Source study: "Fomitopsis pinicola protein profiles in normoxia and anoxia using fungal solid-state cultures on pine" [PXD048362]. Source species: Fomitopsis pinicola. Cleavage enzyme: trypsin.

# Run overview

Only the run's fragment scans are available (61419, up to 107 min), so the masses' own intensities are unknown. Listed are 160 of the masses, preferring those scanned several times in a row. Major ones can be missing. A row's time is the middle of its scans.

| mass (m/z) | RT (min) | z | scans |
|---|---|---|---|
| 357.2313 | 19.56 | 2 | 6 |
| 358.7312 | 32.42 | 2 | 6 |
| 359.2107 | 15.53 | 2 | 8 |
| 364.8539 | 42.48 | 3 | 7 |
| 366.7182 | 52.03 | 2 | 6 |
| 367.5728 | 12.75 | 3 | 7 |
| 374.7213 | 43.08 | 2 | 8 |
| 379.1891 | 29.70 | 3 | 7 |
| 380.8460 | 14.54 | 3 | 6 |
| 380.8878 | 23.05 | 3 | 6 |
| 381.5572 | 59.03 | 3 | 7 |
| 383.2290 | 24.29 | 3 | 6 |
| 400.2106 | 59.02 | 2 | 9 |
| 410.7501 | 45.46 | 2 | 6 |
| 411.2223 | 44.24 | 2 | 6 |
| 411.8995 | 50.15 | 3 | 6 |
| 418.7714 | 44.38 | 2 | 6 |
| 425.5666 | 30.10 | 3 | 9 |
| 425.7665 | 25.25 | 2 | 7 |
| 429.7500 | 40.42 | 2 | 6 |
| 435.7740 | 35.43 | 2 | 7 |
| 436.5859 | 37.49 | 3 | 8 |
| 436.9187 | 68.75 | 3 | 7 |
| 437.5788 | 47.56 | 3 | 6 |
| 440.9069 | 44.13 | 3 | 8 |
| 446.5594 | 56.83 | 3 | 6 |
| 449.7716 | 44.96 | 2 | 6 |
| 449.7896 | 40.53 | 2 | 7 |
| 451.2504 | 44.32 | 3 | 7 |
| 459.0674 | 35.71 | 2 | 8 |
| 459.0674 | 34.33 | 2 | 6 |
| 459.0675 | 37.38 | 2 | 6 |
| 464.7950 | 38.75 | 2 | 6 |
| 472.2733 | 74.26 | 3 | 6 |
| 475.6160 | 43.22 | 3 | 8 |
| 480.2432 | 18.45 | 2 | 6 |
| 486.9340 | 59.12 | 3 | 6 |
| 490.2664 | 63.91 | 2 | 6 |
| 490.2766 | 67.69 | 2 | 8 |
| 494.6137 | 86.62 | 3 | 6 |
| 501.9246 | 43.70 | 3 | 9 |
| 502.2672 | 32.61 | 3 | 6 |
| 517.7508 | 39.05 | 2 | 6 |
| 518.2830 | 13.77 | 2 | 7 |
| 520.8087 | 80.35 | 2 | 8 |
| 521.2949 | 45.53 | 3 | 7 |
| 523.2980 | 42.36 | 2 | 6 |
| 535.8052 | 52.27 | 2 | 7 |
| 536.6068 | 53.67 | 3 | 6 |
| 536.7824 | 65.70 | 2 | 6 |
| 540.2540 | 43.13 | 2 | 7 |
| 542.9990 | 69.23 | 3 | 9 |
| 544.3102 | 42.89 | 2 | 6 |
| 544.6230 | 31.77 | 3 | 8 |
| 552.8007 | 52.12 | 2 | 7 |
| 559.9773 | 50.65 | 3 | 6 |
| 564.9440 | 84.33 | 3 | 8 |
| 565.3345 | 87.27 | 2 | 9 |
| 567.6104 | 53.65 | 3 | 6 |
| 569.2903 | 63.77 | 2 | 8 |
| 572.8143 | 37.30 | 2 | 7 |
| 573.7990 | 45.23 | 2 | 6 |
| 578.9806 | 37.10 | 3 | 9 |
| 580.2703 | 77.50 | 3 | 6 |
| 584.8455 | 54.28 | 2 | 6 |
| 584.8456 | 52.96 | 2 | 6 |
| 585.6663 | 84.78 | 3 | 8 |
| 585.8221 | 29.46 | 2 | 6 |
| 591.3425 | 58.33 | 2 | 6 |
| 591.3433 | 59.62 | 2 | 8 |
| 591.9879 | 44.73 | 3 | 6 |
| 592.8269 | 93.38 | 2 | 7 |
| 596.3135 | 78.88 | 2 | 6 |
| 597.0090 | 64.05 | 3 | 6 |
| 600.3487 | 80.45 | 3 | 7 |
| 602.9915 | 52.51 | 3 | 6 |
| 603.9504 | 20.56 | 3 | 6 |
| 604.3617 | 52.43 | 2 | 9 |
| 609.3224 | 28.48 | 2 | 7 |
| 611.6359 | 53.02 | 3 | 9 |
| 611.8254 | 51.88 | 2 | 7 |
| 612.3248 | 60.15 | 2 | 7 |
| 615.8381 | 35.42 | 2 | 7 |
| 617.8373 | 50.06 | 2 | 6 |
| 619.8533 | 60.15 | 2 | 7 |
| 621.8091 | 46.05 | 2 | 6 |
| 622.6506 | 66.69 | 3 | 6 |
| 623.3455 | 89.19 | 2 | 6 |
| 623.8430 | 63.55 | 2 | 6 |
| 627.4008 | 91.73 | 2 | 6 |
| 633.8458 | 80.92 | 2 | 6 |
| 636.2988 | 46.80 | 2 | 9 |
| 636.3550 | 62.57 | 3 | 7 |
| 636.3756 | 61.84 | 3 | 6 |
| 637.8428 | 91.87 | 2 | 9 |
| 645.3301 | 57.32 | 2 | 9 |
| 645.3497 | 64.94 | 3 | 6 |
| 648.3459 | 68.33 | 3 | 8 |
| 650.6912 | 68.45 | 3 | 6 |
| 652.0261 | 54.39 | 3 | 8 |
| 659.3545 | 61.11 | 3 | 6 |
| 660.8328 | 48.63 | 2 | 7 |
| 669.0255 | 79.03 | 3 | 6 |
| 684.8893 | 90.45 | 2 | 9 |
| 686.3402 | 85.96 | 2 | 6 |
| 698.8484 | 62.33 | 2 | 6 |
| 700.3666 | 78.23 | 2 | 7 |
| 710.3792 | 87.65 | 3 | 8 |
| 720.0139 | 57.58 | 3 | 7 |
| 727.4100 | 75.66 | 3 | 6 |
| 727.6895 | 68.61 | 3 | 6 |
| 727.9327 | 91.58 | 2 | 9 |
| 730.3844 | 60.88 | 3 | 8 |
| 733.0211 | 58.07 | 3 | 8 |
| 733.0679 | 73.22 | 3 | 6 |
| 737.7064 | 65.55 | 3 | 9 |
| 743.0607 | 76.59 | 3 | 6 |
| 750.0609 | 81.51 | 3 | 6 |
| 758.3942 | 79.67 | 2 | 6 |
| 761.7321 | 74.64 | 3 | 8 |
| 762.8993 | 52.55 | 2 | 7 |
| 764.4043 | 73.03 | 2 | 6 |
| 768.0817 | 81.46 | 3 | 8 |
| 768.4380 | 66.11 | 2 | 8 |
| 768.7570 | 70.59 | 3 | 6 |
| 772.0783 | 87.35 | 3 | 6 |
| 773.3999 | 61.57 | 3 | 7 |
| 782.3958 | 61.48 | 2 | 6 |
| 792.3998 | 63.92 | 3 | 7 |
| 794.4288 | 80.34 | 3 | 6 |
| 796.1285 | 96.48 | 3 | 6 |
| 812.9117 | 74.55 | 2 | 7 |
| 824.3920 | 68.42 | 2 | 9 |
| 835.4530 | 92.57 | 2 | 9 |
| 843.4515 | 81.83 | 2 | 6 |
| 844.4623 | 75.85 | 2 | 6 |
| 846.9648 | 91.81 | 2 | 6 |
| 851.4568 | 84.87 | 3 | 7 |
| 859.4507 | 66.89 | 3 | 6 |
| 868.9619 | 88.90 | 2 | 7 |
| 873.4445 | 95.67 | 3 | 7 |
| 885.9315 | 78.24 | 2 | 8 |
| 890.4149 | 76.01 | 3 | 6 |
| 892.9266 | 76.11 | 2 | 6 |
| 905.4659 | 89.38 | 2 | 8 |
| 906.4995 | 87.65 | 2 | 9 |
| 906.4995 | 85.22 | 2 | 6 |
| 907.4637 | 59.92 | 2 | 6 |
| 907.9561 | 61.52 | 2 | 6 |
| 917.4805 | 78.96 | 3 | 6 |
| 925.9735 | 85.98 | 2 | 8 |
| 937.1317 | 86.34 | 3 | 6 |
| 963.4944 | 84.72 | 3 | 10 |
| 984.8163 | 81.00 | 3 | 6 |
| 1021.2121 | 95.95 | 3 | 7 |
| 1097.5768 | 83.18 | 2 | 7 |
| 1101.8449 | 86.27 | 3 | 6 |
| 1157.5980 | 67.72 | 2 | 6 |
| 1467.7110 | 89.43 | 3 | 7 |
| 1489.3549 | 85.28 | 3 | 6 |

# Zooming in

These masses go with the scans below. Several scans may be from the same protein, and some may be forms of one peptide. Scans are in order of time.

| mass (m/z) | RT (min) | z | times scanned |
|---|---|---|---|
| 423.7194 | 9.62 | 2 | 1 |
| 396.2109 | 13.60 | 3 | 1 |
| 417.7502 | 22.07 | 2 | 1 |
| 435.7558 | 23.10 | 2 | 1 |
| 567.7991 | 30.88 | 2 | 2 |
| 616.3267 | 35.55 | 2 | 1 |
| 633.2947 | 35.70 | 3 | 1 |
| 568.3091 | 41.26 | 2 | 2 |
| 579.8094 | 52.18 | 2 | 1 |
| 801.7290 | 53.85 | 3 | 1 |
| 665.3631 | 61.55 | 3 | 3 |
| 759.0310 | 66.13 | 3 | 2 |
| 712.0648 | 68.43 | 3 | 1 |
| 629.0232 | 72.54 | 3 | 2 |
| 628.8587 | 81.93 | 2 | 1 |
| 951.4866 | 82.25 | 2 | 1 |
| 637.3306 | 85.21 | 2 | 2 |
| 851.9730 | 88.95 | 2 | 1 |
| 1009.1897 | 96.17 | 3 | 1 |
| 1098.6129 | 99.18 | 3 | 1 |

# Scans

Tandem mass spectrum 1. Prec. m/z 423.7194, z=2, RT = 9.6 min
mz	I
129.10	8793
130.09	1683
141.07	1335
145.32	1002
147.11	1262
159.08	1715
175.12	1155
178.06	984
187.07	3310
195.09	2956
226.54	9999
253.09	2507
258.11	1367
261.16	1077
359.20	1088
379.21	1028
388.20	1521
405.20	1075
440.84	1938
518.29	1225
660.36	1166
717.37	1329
Ion assignments: y1-H2O = 129.10, b2 = 187.07, a2 = 159.08, y1-NH3 = 130.09, y7^2+ = 388.20, b3 = 258.11, y1 = 147.11, y4 = 518.29, y6 = 660.36, y2 = 261.16
Peptide call: ADAAKENK (99%)
Source protein: Homoserine dehydrogenase (FOMPIDRAFT_1118818, S8EBS9, Fomitopsis schrenkii)

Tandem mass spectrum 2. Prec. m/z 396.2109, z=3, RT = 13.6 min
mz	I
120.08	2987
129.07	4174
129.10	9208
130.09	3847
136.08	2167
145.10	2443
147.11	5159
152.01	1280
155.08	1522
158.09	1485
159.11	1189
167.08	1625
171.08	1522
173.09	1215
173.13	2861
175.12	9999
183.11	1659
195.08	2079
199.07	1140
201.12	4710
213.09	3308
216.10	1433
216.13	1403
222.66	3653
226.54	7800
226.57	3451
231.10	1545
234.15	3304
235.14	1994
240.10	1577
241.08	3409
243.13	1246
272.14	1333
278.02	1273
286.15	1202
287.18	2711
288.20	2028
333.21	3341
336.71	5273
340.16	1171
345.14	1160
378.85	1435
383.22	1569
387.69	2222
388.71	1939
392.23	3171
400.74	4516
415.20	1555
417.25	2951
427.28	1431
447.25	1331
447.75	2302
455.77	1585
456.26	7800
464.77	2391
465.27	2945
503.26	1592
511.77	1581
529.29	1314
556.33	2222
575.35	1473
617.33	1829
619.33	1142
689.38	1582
Ion assignments: y1 = 175.12, y7-NH3^2+ = 456.26, y5^2+ = 336.71, y6^2+ = 400.74, y3^2+ = 222.66, b2-H2O = 241.08, y6-NH3^2+ = 392.23, y4^2+ = 287.18, y7^2+ = 464.77, y4-NH3 = 556.33, y7-H2O^2+ = 455.77, a2 = 231.10, y1-NH3 = 158.09, y3-NH3 = 427.28, y8^2+ = 529.29
Peptide call: EEQQVEIRR (99%)
Source protein: Importin subunit alpha (FOMPIDRAFT_1028341, S8G0Z6, Fomitopsis schrenkii)

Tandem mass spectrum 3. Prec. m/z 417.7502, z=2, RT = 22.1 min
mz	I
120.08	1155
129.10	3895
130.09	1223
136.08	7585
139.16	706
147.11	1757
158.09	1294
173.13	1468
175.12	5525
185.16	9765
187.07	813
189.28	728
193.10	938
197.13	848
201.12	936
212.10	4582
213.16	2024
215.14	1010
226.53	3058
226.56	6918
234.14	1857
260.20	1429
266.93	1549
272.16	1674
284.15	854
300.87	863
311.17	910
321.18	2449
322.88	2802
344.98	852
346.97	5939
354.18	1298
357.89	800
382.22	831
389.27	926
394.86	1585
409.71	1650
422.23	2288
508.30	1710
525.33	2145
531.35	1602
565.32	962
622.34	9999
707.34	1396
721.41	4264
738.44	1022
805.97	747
Ion assignments: y6 = 622.34, a2 = 185.16, y7 = 721.41, y1-H2O = 129.10, y3 = 321.18, y4 = 422.23, b2 = 213.16, y2 = 234.14, y1 = 147.11, y1-NH3 = 130.09
Peptide call: IVSLTSSK (99%)
Source protein: Homoserine dehydrogenase (FOMPIDRAFT_1118818, S8EBS9, Fomitopsis schrenkii)

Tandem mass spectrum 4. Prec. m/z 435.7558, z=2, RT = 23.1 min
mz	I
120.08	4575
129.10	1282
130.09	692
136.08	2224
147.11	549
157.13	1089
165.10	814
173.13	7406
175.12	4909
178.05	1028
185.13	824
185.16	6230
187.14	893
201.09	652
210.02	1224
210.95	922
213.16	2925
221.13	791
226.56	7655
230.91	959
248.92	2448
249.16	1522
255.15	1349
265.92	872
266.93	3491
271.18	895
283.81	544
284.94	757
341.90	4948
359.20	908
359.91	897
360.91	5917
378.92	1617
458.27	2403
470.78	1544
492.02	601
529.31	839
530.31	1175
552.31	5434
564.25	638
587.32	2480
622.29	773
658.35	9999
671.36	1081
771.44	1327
Ion assignments: y6 = 658.35, a2 = 185.16, y1 = 175.12, b2 = 213.16, y5 = 587.32, y4 = 458.27, y2-NH3 = 255.15, y7 = 771.44, y3 = 359.20, y4-NH3^2+ = 221.13
Peptide call: VLAEVSPR (99%)
Source protein: Protein kinase domain-containing protein (FOMPIDRAFT_1151318, S8DRZ7, Fomitopsis schrenkii)

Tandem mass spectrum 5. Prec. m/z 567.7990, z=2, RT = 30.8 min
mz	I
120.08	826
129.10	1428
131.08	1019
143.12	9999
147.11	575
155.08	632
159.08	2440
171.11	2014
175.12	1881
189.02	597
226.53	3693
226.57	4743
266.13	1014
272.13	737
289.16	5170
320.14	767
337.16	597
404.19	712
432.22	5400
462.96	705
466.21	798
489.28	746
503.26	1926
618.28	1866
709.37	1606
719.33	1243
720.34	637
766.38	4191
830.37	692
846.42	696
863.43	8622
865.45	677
Ion assignments: y8 = 863.43, y8^2+ = 432.22, y7 = 766.38, b2 = 159.08, y1 = 175.12, y6 = 709.37, a2 = 131.08, y4 = 489.28, y8-NH3 = 846.42
Peptide call: SALPGGYQSVR (99%)
Source protein: Homoserine dehydrogenase (FOMPIDRAFT_1118818, S8EBS9, Fomitopsis schrenkii)

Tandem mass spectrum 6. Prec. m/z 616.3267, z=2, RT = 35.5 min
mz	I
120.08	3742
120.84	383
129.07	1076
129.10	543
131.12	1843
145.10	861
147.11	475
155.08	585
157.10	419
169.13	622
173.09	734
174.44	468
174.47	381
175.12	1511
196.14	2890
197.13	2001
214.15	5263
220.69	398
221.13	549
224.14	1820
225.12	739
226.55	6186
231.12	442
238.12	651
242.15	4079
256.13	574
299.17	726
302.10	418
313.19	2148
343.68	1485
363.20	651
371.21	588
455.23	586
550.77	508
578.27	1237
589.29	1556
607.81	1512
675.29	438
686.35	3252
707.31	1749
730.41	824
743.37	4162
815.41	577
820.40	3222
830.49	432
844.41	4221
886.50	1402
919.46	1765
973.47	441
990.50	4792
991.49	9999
Ion assignments: a2 = 214.15, y9 = 990.50, b2 = 242.15, y7 = 820.40, b3 = 313.19, b2-H2O = 224.14, y8 = 919.46, y6 = 707.31, prec-NH3^2+ = 607.81, y1 = 175.12, y5 = 578.27, b2-NH3 = 225.12, int QAV = 299.17, y9-NH3 = 973.47
Peptide call: IQAVIESGVC[Carbamidomethyl]R (99%)
Source protein: Importin subunit alpha (FOMPIDRAFT_1028341, S8G0Z6, Fomitopsis schrenkii)
Further peaks fit a co-eluting peptide: QIFTGPPESTR (2+), giving y3 = 363.20, y5 = 589.29, y6 = 686.35, y7 = 743.37, y8 = 844.41, y9 = 991.49

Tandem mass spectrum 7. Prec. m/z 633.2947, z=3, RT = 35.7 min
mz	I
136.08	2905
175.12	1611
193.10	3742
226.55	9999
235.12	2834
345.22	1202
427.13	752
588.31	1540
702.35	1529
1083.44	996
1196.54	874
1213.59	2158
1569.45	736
Ion assignments: a2 = 193.10, immonium Y = 136.08, int PH = 235.12, y12 = 1213.59, y1 = 175.12, y6 = 588.31, y7 = 702.35, y3 = 345.22, b10 = 1083.44, b11 = 1196.54
Peptide call: GYTEPHPADDLNGADVAR (90%)
Source protein: Homoserine dehydrogenase (FOMPIDRAFT_1118818, S8EBS9, Fomitopsis schrenkii)

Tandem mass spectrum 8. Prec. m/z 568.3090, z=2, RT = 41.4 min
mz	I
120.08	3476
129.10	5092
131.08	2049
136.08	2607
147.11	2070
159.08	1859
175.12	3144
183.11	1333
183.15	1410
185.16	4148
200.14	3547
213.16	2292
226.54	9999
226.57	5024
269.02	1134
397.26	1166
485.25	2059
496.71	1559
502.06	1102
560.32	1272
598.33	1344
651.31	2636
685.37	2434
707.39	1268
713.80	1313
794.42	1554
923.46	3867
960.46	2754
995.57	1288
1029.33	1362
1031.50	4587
Ion assignments: a2 = 185.16, y8 = 923.46, immonium F = 120.08, y1 = 175.12, b2 = 213.16, y7 = 794.42, y5 = 560.32, y6 = 707.39
Peptide call: LVESFTAVNR (99%)
Source protein: Protein kinase domain-containing protein (FOMPIDRAFT_1151318, S8DRZ7, Fomitopsis schrenkii)
Further peaks fit a co-eluting peptide: ASGTNDKAGSMSIFYR (3+), giving b2 = 159.08, y3 = 485.25, y4 = 598.33, y8 = 960.46, y9 = 1031.50

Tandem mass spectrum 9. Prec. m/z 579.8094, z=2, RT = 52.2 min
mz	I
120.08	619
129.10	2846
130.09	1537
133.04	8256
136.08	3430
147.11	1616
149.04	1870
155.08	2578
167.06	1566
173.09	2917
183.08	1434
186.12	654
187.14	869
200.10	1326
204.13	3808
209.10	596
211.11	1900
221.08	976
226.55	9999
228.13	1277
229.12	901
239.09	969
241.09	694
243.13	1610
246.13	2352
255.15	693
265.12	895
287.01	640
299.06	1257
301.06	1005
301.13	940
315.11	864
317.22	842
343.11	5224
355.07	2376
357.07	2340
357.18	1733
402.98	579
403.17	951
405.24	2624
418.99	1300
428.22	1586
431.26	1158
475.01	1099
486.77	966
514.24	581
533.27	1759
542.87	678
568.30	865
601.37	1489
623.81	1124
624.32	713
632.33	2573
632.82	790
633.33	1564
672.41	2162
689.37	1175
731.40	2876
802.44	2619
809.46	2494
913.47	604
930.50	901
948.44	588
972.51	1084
Ion assignments: y7 = 731.40, y8 = 802.44, y6 = 632.33, b2-H2O = 211.11, y5 = 533.27, b3 = 357.18, b4 = 428.22, y9 = 930.50, b2 = 229.12, y2-NH3 = 255.15, y9-NH3 = 913.47
Peptide call: [Acetyl]-SVQAVVSSSPR (99%)
Source protein: Homoserine dehydrogenase (FOMPIDRAFT_1118818, S8EBS9, Fomitopsis schrenkii)
Further peaks fit a co-eluting peptide: EAC[Carbamidomethyl]LEYYHAAVNLGK (3+), giving y1 = 147.11, y2 = 204.13, y3 = 317.22, y4 = 431.26, y6 = 601.37, y7 = 672.41, y8 = 809.46

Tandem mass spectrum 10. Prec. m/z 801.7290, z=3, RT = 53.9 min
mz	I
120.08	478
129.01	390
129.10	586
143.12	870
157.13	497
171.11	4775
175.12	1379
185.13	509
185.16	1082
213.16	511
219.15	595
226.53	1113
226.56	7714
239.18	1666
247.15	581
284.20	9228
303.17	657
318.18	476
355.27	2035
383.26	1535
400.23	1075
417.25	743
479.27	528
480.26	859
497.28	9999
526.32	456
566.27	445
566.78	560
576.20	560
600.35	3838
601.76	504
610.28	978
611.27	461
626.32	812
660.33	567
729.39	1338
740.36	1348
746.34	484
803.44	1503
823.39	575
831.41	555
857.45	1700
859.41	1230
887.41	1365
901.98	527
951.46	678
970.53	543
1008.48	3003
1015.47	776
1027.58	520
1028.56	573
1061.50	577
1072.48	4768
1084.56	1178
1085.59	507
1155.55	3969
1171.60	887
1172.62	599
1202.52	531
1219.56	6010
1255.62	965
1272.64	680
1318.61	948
Ion assignments: y5 = 600.35, y7 = 857.45, y1 = 175.12, y6 = 729.39, b7 = 859.41, y10 = 1084.56, y12-NH3 = 1255.62, y11 = 1171.60, y12 = 1272.64, y8 = 970.53, b6 = 746.34, b10^2+ = 566.27
Peptide call: KEAC[Carbamidomethyl]WAISNATSGGLQEPSQIR (90%)
Source protein: Importin subunit alpha (FOMPIDRAFT_1028341, S8G0Z6, Fomitopsis schrenkii)

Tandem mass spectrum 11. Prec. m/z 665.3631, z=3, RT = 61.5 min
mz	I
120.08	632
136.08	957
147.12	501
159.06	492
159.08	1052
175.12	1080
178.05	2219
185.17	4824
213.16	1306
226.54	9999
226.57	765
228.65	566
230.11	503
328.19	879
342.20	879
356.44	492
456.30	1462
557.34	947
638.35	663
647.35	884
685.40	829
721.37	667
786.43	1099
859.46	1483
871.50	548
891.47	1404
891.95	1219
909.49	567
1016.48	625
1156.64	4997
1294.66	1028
Ion assignments: y11 = 1156.64, a2 = 185.17, y16-CH4SO^2+ = 859.46, y4 = 456.30, y16^2+ = 891.47, b2 = 213.16, y1 = 175.12, y5 = 557.34, y12^2+ = 647.35, b3 = 328.19, int DLL = 342.20, y6 = 685.40, y12-H2O^2+ = 638.35, y4^2+ = 228.65, y8 = 871.50, int QT = 230.11
Peptide call: LVDLLM[Oxidation]HPSTSVQTPALR (99%)
Source protein: Importin subunit alpha (FOMPIDRAFT_1028341, S8G0Z6, Fomitopsis schrenkii)

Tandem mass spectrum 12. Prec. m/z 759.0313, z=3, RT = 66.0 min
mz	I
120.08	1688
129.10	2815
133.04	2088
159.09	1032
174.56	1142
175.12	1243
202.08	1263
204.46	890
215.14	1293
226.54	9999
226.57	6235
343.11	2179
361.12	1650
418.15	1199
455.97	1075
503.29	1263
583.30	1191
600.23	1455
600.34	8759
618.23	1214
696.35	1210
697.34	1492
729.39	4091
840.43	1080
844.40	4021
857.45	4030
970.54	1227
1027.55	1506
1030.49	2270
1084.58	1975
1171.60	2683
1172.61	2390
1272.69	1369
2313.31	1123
Relative to scan 10, the neutral mass is about 128.09 Da lighter. Shared peaks include scan 10's y1, y5, y6, y7, y8 and y10. Shifted by that mass: scan 10's b6 to 618.23 (b5 here).
Ion assignments: y5 = 600.34, y6 = 729.39, y7 = 857.45, b3-H2O = 343.11, immonium C(cam) = 133.04, y10 = 1084.58, b3 = 361.12, y9 = 1027.55, int SN = 202.08, y4 = 503.29, y1 = 175.12, y8 = 970.54, b5 = 618.23, int AC[Carbamidomethyl]W = 418.15, immonium W = 159.09
Peptide call: EAC[Carbamidomethyl]WAISNATSGGLQEPSQIR (99%)
Source protein: Importin subunit alpha (FOMPIDRAFT_1028341, S8G0Z6, Fomitopsis schrenkii)

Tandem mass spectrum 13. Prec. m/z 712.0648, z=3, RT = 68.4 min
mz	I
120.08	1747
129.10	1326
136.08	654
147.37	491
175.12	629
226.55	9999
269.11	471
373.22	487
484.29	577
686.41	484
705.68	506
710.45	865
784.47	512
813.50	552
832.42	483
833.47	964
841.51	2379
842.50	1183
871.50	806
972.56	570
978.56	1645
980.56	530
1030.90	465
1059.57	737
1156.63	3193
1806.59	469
Against scan 11, the neutral mass is about 140.11 Da heavier. Shared peaks include that scan's y1, y8 and y11.
Ion assignments: y11 = 1156.63, b7 = 841.51, b8 = 978.56, b6 = 710.45, y8 = 871.50, y10 = 1059.57, y1 = 175.12, b4 = 484.29, y9 = 972.56, a7 = 813.50, b18^2+ = 980.56, y7 = 784.47
Peptide call: RLVDLLMHPSTSVQTPALR (99%)
Source protein: Importin subunit alpha (FOMPIDRAFT_1028341, S8G0Z6, Fomitopsis schrenkii)

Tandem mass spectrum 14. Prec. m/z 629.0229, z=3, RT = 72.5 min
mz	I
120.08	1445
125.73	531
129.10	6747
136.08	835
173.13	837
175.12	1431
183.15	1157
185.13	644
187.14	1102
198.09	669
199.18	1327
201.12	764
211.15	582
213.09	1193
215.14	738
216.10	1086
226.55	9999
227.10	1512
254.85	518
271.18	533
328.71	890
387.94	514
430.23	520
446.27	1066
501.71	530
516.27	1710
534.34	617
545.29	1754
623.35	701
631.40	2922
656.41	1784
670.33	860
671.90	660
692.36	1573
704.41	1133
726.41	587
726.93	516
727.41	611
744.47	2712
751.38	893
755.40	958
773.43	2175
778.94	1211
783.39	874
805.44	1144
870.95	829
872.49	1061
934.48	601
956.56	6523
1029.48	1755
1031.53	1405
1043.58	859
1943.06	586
Ion assignments: y8 = 956.56, y5 = 631.40, y6 = 744.47, immonium F = 120.08, y1 = 175.12, y14^2+ = 778.94, b2 = 216.10, b8-H2O = 783.39, b7-H2O = 670.33, prec-NH3^3+ = 623.35, b2-H2O = 198.09, y4 = 534.34, y13-H2O^2+ = 726.41, y13-NH3^2+ = 726.93
Peptide call: QSLSQSGLKPDLPFLVR (90%)
Source protein: Homoserine dehydrogenase (FOMPIDRAFT_1118818, S8EBS9, Fomitopsis schrenkii)

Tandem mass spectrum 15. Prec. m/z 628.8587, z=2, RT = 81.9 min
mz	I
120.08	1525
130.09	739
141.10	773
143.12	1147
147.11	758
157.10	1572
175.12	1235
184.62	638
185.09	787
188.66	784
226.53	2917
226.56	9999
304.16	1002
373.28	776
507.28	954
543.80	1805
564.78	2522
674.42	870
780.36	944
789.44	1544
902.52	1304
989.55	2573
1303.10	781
Ion assignments: y9 = 989.55, y10^2+ = 543.80, y7 = 789.44, y8 = 902.52, a2 = 143.12, y6 = 674.42, y3 = 373.28, y1 = 147.11, y1-NH3 = 130.09
Peptide call: GLPSLDSVDLLK (99%)
Source protein: Protein kinase domain-containing protein (FOMPIDRAFT_1151318, S8DRZ7, Fomitopsis schrenkii)

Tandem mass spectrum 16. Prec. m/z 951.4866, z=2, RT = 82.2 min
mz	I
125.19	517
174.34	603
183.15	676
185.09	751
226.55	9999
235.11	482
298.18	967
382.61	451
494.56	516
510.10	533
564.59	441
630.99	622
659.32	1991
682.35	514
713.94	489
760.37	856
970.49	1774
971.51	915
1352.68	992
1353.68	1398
Ion assignments: y5 = 659.32, y8 = 970.49, y12 isotope = 1353.68, y12 = 1352.68, b3-H2O = 298.18, y6 = 760.37, b2-H2O = 185.09
Peptide call: TTLYAPDGLPITPNDWK (90%)
Source protein: Homoserine dehydrogenase (FOMPIDRAFT_1118818, S8EBS9, Fomitopsis schrenkii)

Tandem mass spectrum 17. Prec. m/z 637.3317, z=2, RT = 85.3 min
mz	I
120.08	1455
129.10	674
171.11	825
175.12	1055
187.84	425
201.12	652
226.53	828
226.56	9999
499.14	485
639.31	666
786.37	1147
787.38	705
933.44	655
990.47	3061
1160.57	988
Ion assignments: y8 = 990.47, immonium F = 120.08, y6 = 786.37, y1 = 175.12, y10 = 1160.57, b2 = 171.11, y5 = 639.31, y7 = 933.44
Peptide call: IGIGFFSDVYR (99%)
Source protein: Protein kinase domain-containing protein (FOMPIDRAFT_1151318, S8DRZ7, Fomitopsis schrenkii)

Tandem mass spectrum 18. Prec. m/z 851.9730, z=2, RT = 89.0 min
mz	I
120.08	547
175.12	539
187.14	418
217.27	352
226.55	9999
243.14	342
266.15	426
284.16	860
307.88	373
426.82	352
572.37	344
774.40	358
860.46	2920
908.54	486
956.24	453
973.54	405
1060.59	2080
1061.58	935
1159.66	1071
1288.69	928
Ion assignments: y7 = 860.46, y9 = 1060.59, y10 = 1159.66, y11 = 1288.69, b3-H2O = 284.16, y1 = 175.12, y8 = 973.54
Peptide call: LSTIEVSLPSWTITR (90%)
Source protein: Protein kinase domain-containing protein (FOMPIDRAFT_1151318, S8DRZ7, Fomitopsis schrenkii)

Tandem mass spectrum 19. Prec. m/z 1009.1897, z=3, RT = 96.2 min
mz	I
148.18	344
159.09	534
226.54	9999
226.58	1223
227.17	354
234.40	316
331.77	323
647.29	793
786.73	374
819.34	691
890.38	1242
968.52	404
Ion assignments: y8 = 890.38, y5 = 647.29, y7 = 819.34, immonium W = 159.09, b2 = 227.17
Peptide call: LLSSAVLDVREQAVWALGNIAGDSPQC[Carbamidomethyl]R (60%)
Source protein: Importin subunit alpha (FOMPIDRAFT_1028341, S8G0Z6, Fomitopsis schrenkii), if the peptide is right

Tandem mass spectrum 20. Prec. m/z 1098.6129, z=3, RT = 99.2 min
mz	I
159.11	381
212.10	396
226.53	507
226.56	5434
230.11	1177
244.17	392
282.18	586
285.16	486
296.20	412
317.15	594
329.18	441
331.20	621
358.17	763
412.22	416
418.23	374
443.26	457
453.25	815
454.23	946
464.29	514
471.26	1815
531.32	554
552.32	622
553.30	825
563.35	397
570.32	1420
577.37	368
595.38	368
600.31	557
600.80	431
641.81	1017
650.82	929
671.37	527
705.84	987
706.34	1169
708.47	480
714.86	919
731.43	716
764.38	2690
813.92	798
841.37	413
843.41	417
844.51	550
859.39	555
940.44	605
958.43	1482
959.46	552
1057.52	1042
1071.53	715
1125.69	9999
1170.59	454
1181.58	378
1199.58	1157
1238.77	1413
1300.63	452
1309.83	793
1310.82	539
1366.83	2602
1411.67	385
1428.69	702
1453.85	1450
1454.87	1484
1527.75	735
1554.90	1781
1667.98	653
Ion assignments: y11 = 1125.69, y14 = 1366.83, b5 = 471.26, y16 = 1554.90, b10 = 958.43, y15 = 1453.85, b6 = 570.32, y12 = 1238.77, int QT = 230.11, b12 = 1199.58, b5-NH3 = 454.23, b6-NH3 = 553.30, b5-H2O = 453.25, y13 = 1309.83, b4 = 358.17, b15 = 1527.75, y7 = 731.43, b11 = 1071.53, b14 = 1428.69, y17 = 1667.98, b6-H2O = 552.32, y3 = 331.20, b10-H2O = 940.44, int TSGA = 317.15, int ALP = 282.18, y5 = 531.32, y8 = 844.51, b7 = 671.37, int GNI = 285.16, a5 = 443.26, b13 = 1300.63, int TQV = 329.18, b9 = 843.41, y11^2+ = 563.35, int QT-H2O = 212.10, y2 = 244.17, b14-NH3 = 1411.67, a2 = 159.11, b12-H2O = 1181.58, y4 = 418.23, int PALLSL = 595.38
Peptide call: SVGNIVTGDDLQTQVVITSGALPALLSLLSSPK (99%)
Source protein: Importin subunit alpha (FOMPIDRAFT_1028341, S8G0Z6, Fomitopsis schrenkii)

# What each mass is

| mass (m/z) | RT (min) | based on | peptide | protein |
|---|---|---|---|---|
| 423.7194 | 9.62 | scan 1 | ADAAKENK | Homoserine dehydrogenase (S8EBS9) |
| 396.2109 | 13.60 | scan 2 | EEQQVEIRR | Importin subunit alpha (S8G0Z6) |
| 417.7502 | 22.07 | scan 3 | IVSLTSSK | Homoserine dehydrogenase (S8EBS9) |
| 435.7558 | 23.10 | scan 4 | VLAEVSPR | Protein kinase domain-containing protein (S8DRZ7) |
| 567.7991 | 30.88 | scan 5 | SALPGGYQSVR | Homoserine dehydrogenase (S8EBS9) |
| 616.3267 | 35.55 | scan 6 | IQAVIESGVC[Carbamidomethyl]R | Importin subunit alpha (S8G0Z6) |
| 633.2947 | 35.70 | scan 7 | GYTEPHPADDLNGADVAR | Homoserine dehydrogenase (S8EBS9) |
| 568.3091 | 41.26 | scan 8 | LVESFTAVNR | Protein kinase domain-containing protein (S8DRZ7) |
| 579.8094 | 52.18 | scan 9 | [Acetyl]-SVQAVVSSSPR | Homoserine dehydrogenase (S8EBS9) |
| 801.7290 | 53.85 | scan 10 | KEAC[Carbamidomethyl]WAISNATSGGLQEPSQIR | Importin subunit alpha (S8G0Z6) |
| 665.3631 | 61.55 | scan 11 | LVDLLM[Oxidation]HPSTSVQTPALR | Importin subunit alpha (S8G0Z6) |
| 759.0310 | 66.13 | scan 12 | EAC[Carbamidomethyl]WAISNATSGGLQEPSQIR | Importin subunit alpha (S8G0Z6) |
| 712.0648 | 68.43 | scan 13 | RLVDLLMHPSTSVQTPALR | Importin subunit alpha (S8G0Z6) |
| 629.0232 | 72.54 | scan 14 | QSLSQSGLKPDLPFLVR | Homoserine dehydrogenase (S8EBS9) |
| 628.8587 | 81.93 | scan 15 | GLPSLDSVDLLK | Protein kinase domain-containing protein (S8DRZ7) |
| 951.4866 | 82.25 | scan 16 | TTLYAPDGLPITPNDWK | Homoserine dehydrogenase (S8EBS9) |
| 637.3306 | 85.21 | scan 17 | IGIGFFSDVYR | Protein kinase domain-containing protein (S8DRZ7) |
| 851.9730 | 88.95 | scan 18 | LSTIEVSLPSWTITR | Protein kinase domain-containing protein (S8DRZ7) |
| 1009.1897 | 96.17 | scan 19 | LLSSAVLDVREQAVWALGNIAGDSPQC[Carbamidomethyl]R (uncertain) | Importin subunit alpha (S8G0Z6), if the peptide is right |
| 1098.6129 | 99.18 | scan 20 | SVGNIVTGDDLQTQVVITSGALPALLSLLSSPK | Importin subunit alpha (S8G0Z6) |

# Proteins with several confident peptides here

- Scans 1, 3, 5, 7, 9, 14 and 16: 7 peptides of Homoserine dehydrogenase (FOMPIDRAFT_1118818, S8EBS9, Fomitopsis schrenkii). These scans cover residues 2-12, 43-84, 215-232, 246-256 and 290-297 of its 372 residues.
- Scans 2, 6, 10, 11, 12, 13 and 20: 7 peptides of Importin subunit alpha (FOMPIDRAFT_1028341, S8G0Z6, Fomitopsis schrenkii). These scans cover residues 29-37, 275-337 and 384-405 of its 533 residues. Scan 19 may belong here too.
- Scans 4, 8, 15, 17 and 18: 5 peptides of Protein kinase domain-containing protein (FOMPIDRAFT_1151318, S8DRZ7, Fomitopsis schrenkii). These scans cover residues 118-127, 390-404, 413-423, 435-442 and 493-504 of its 1059 residues.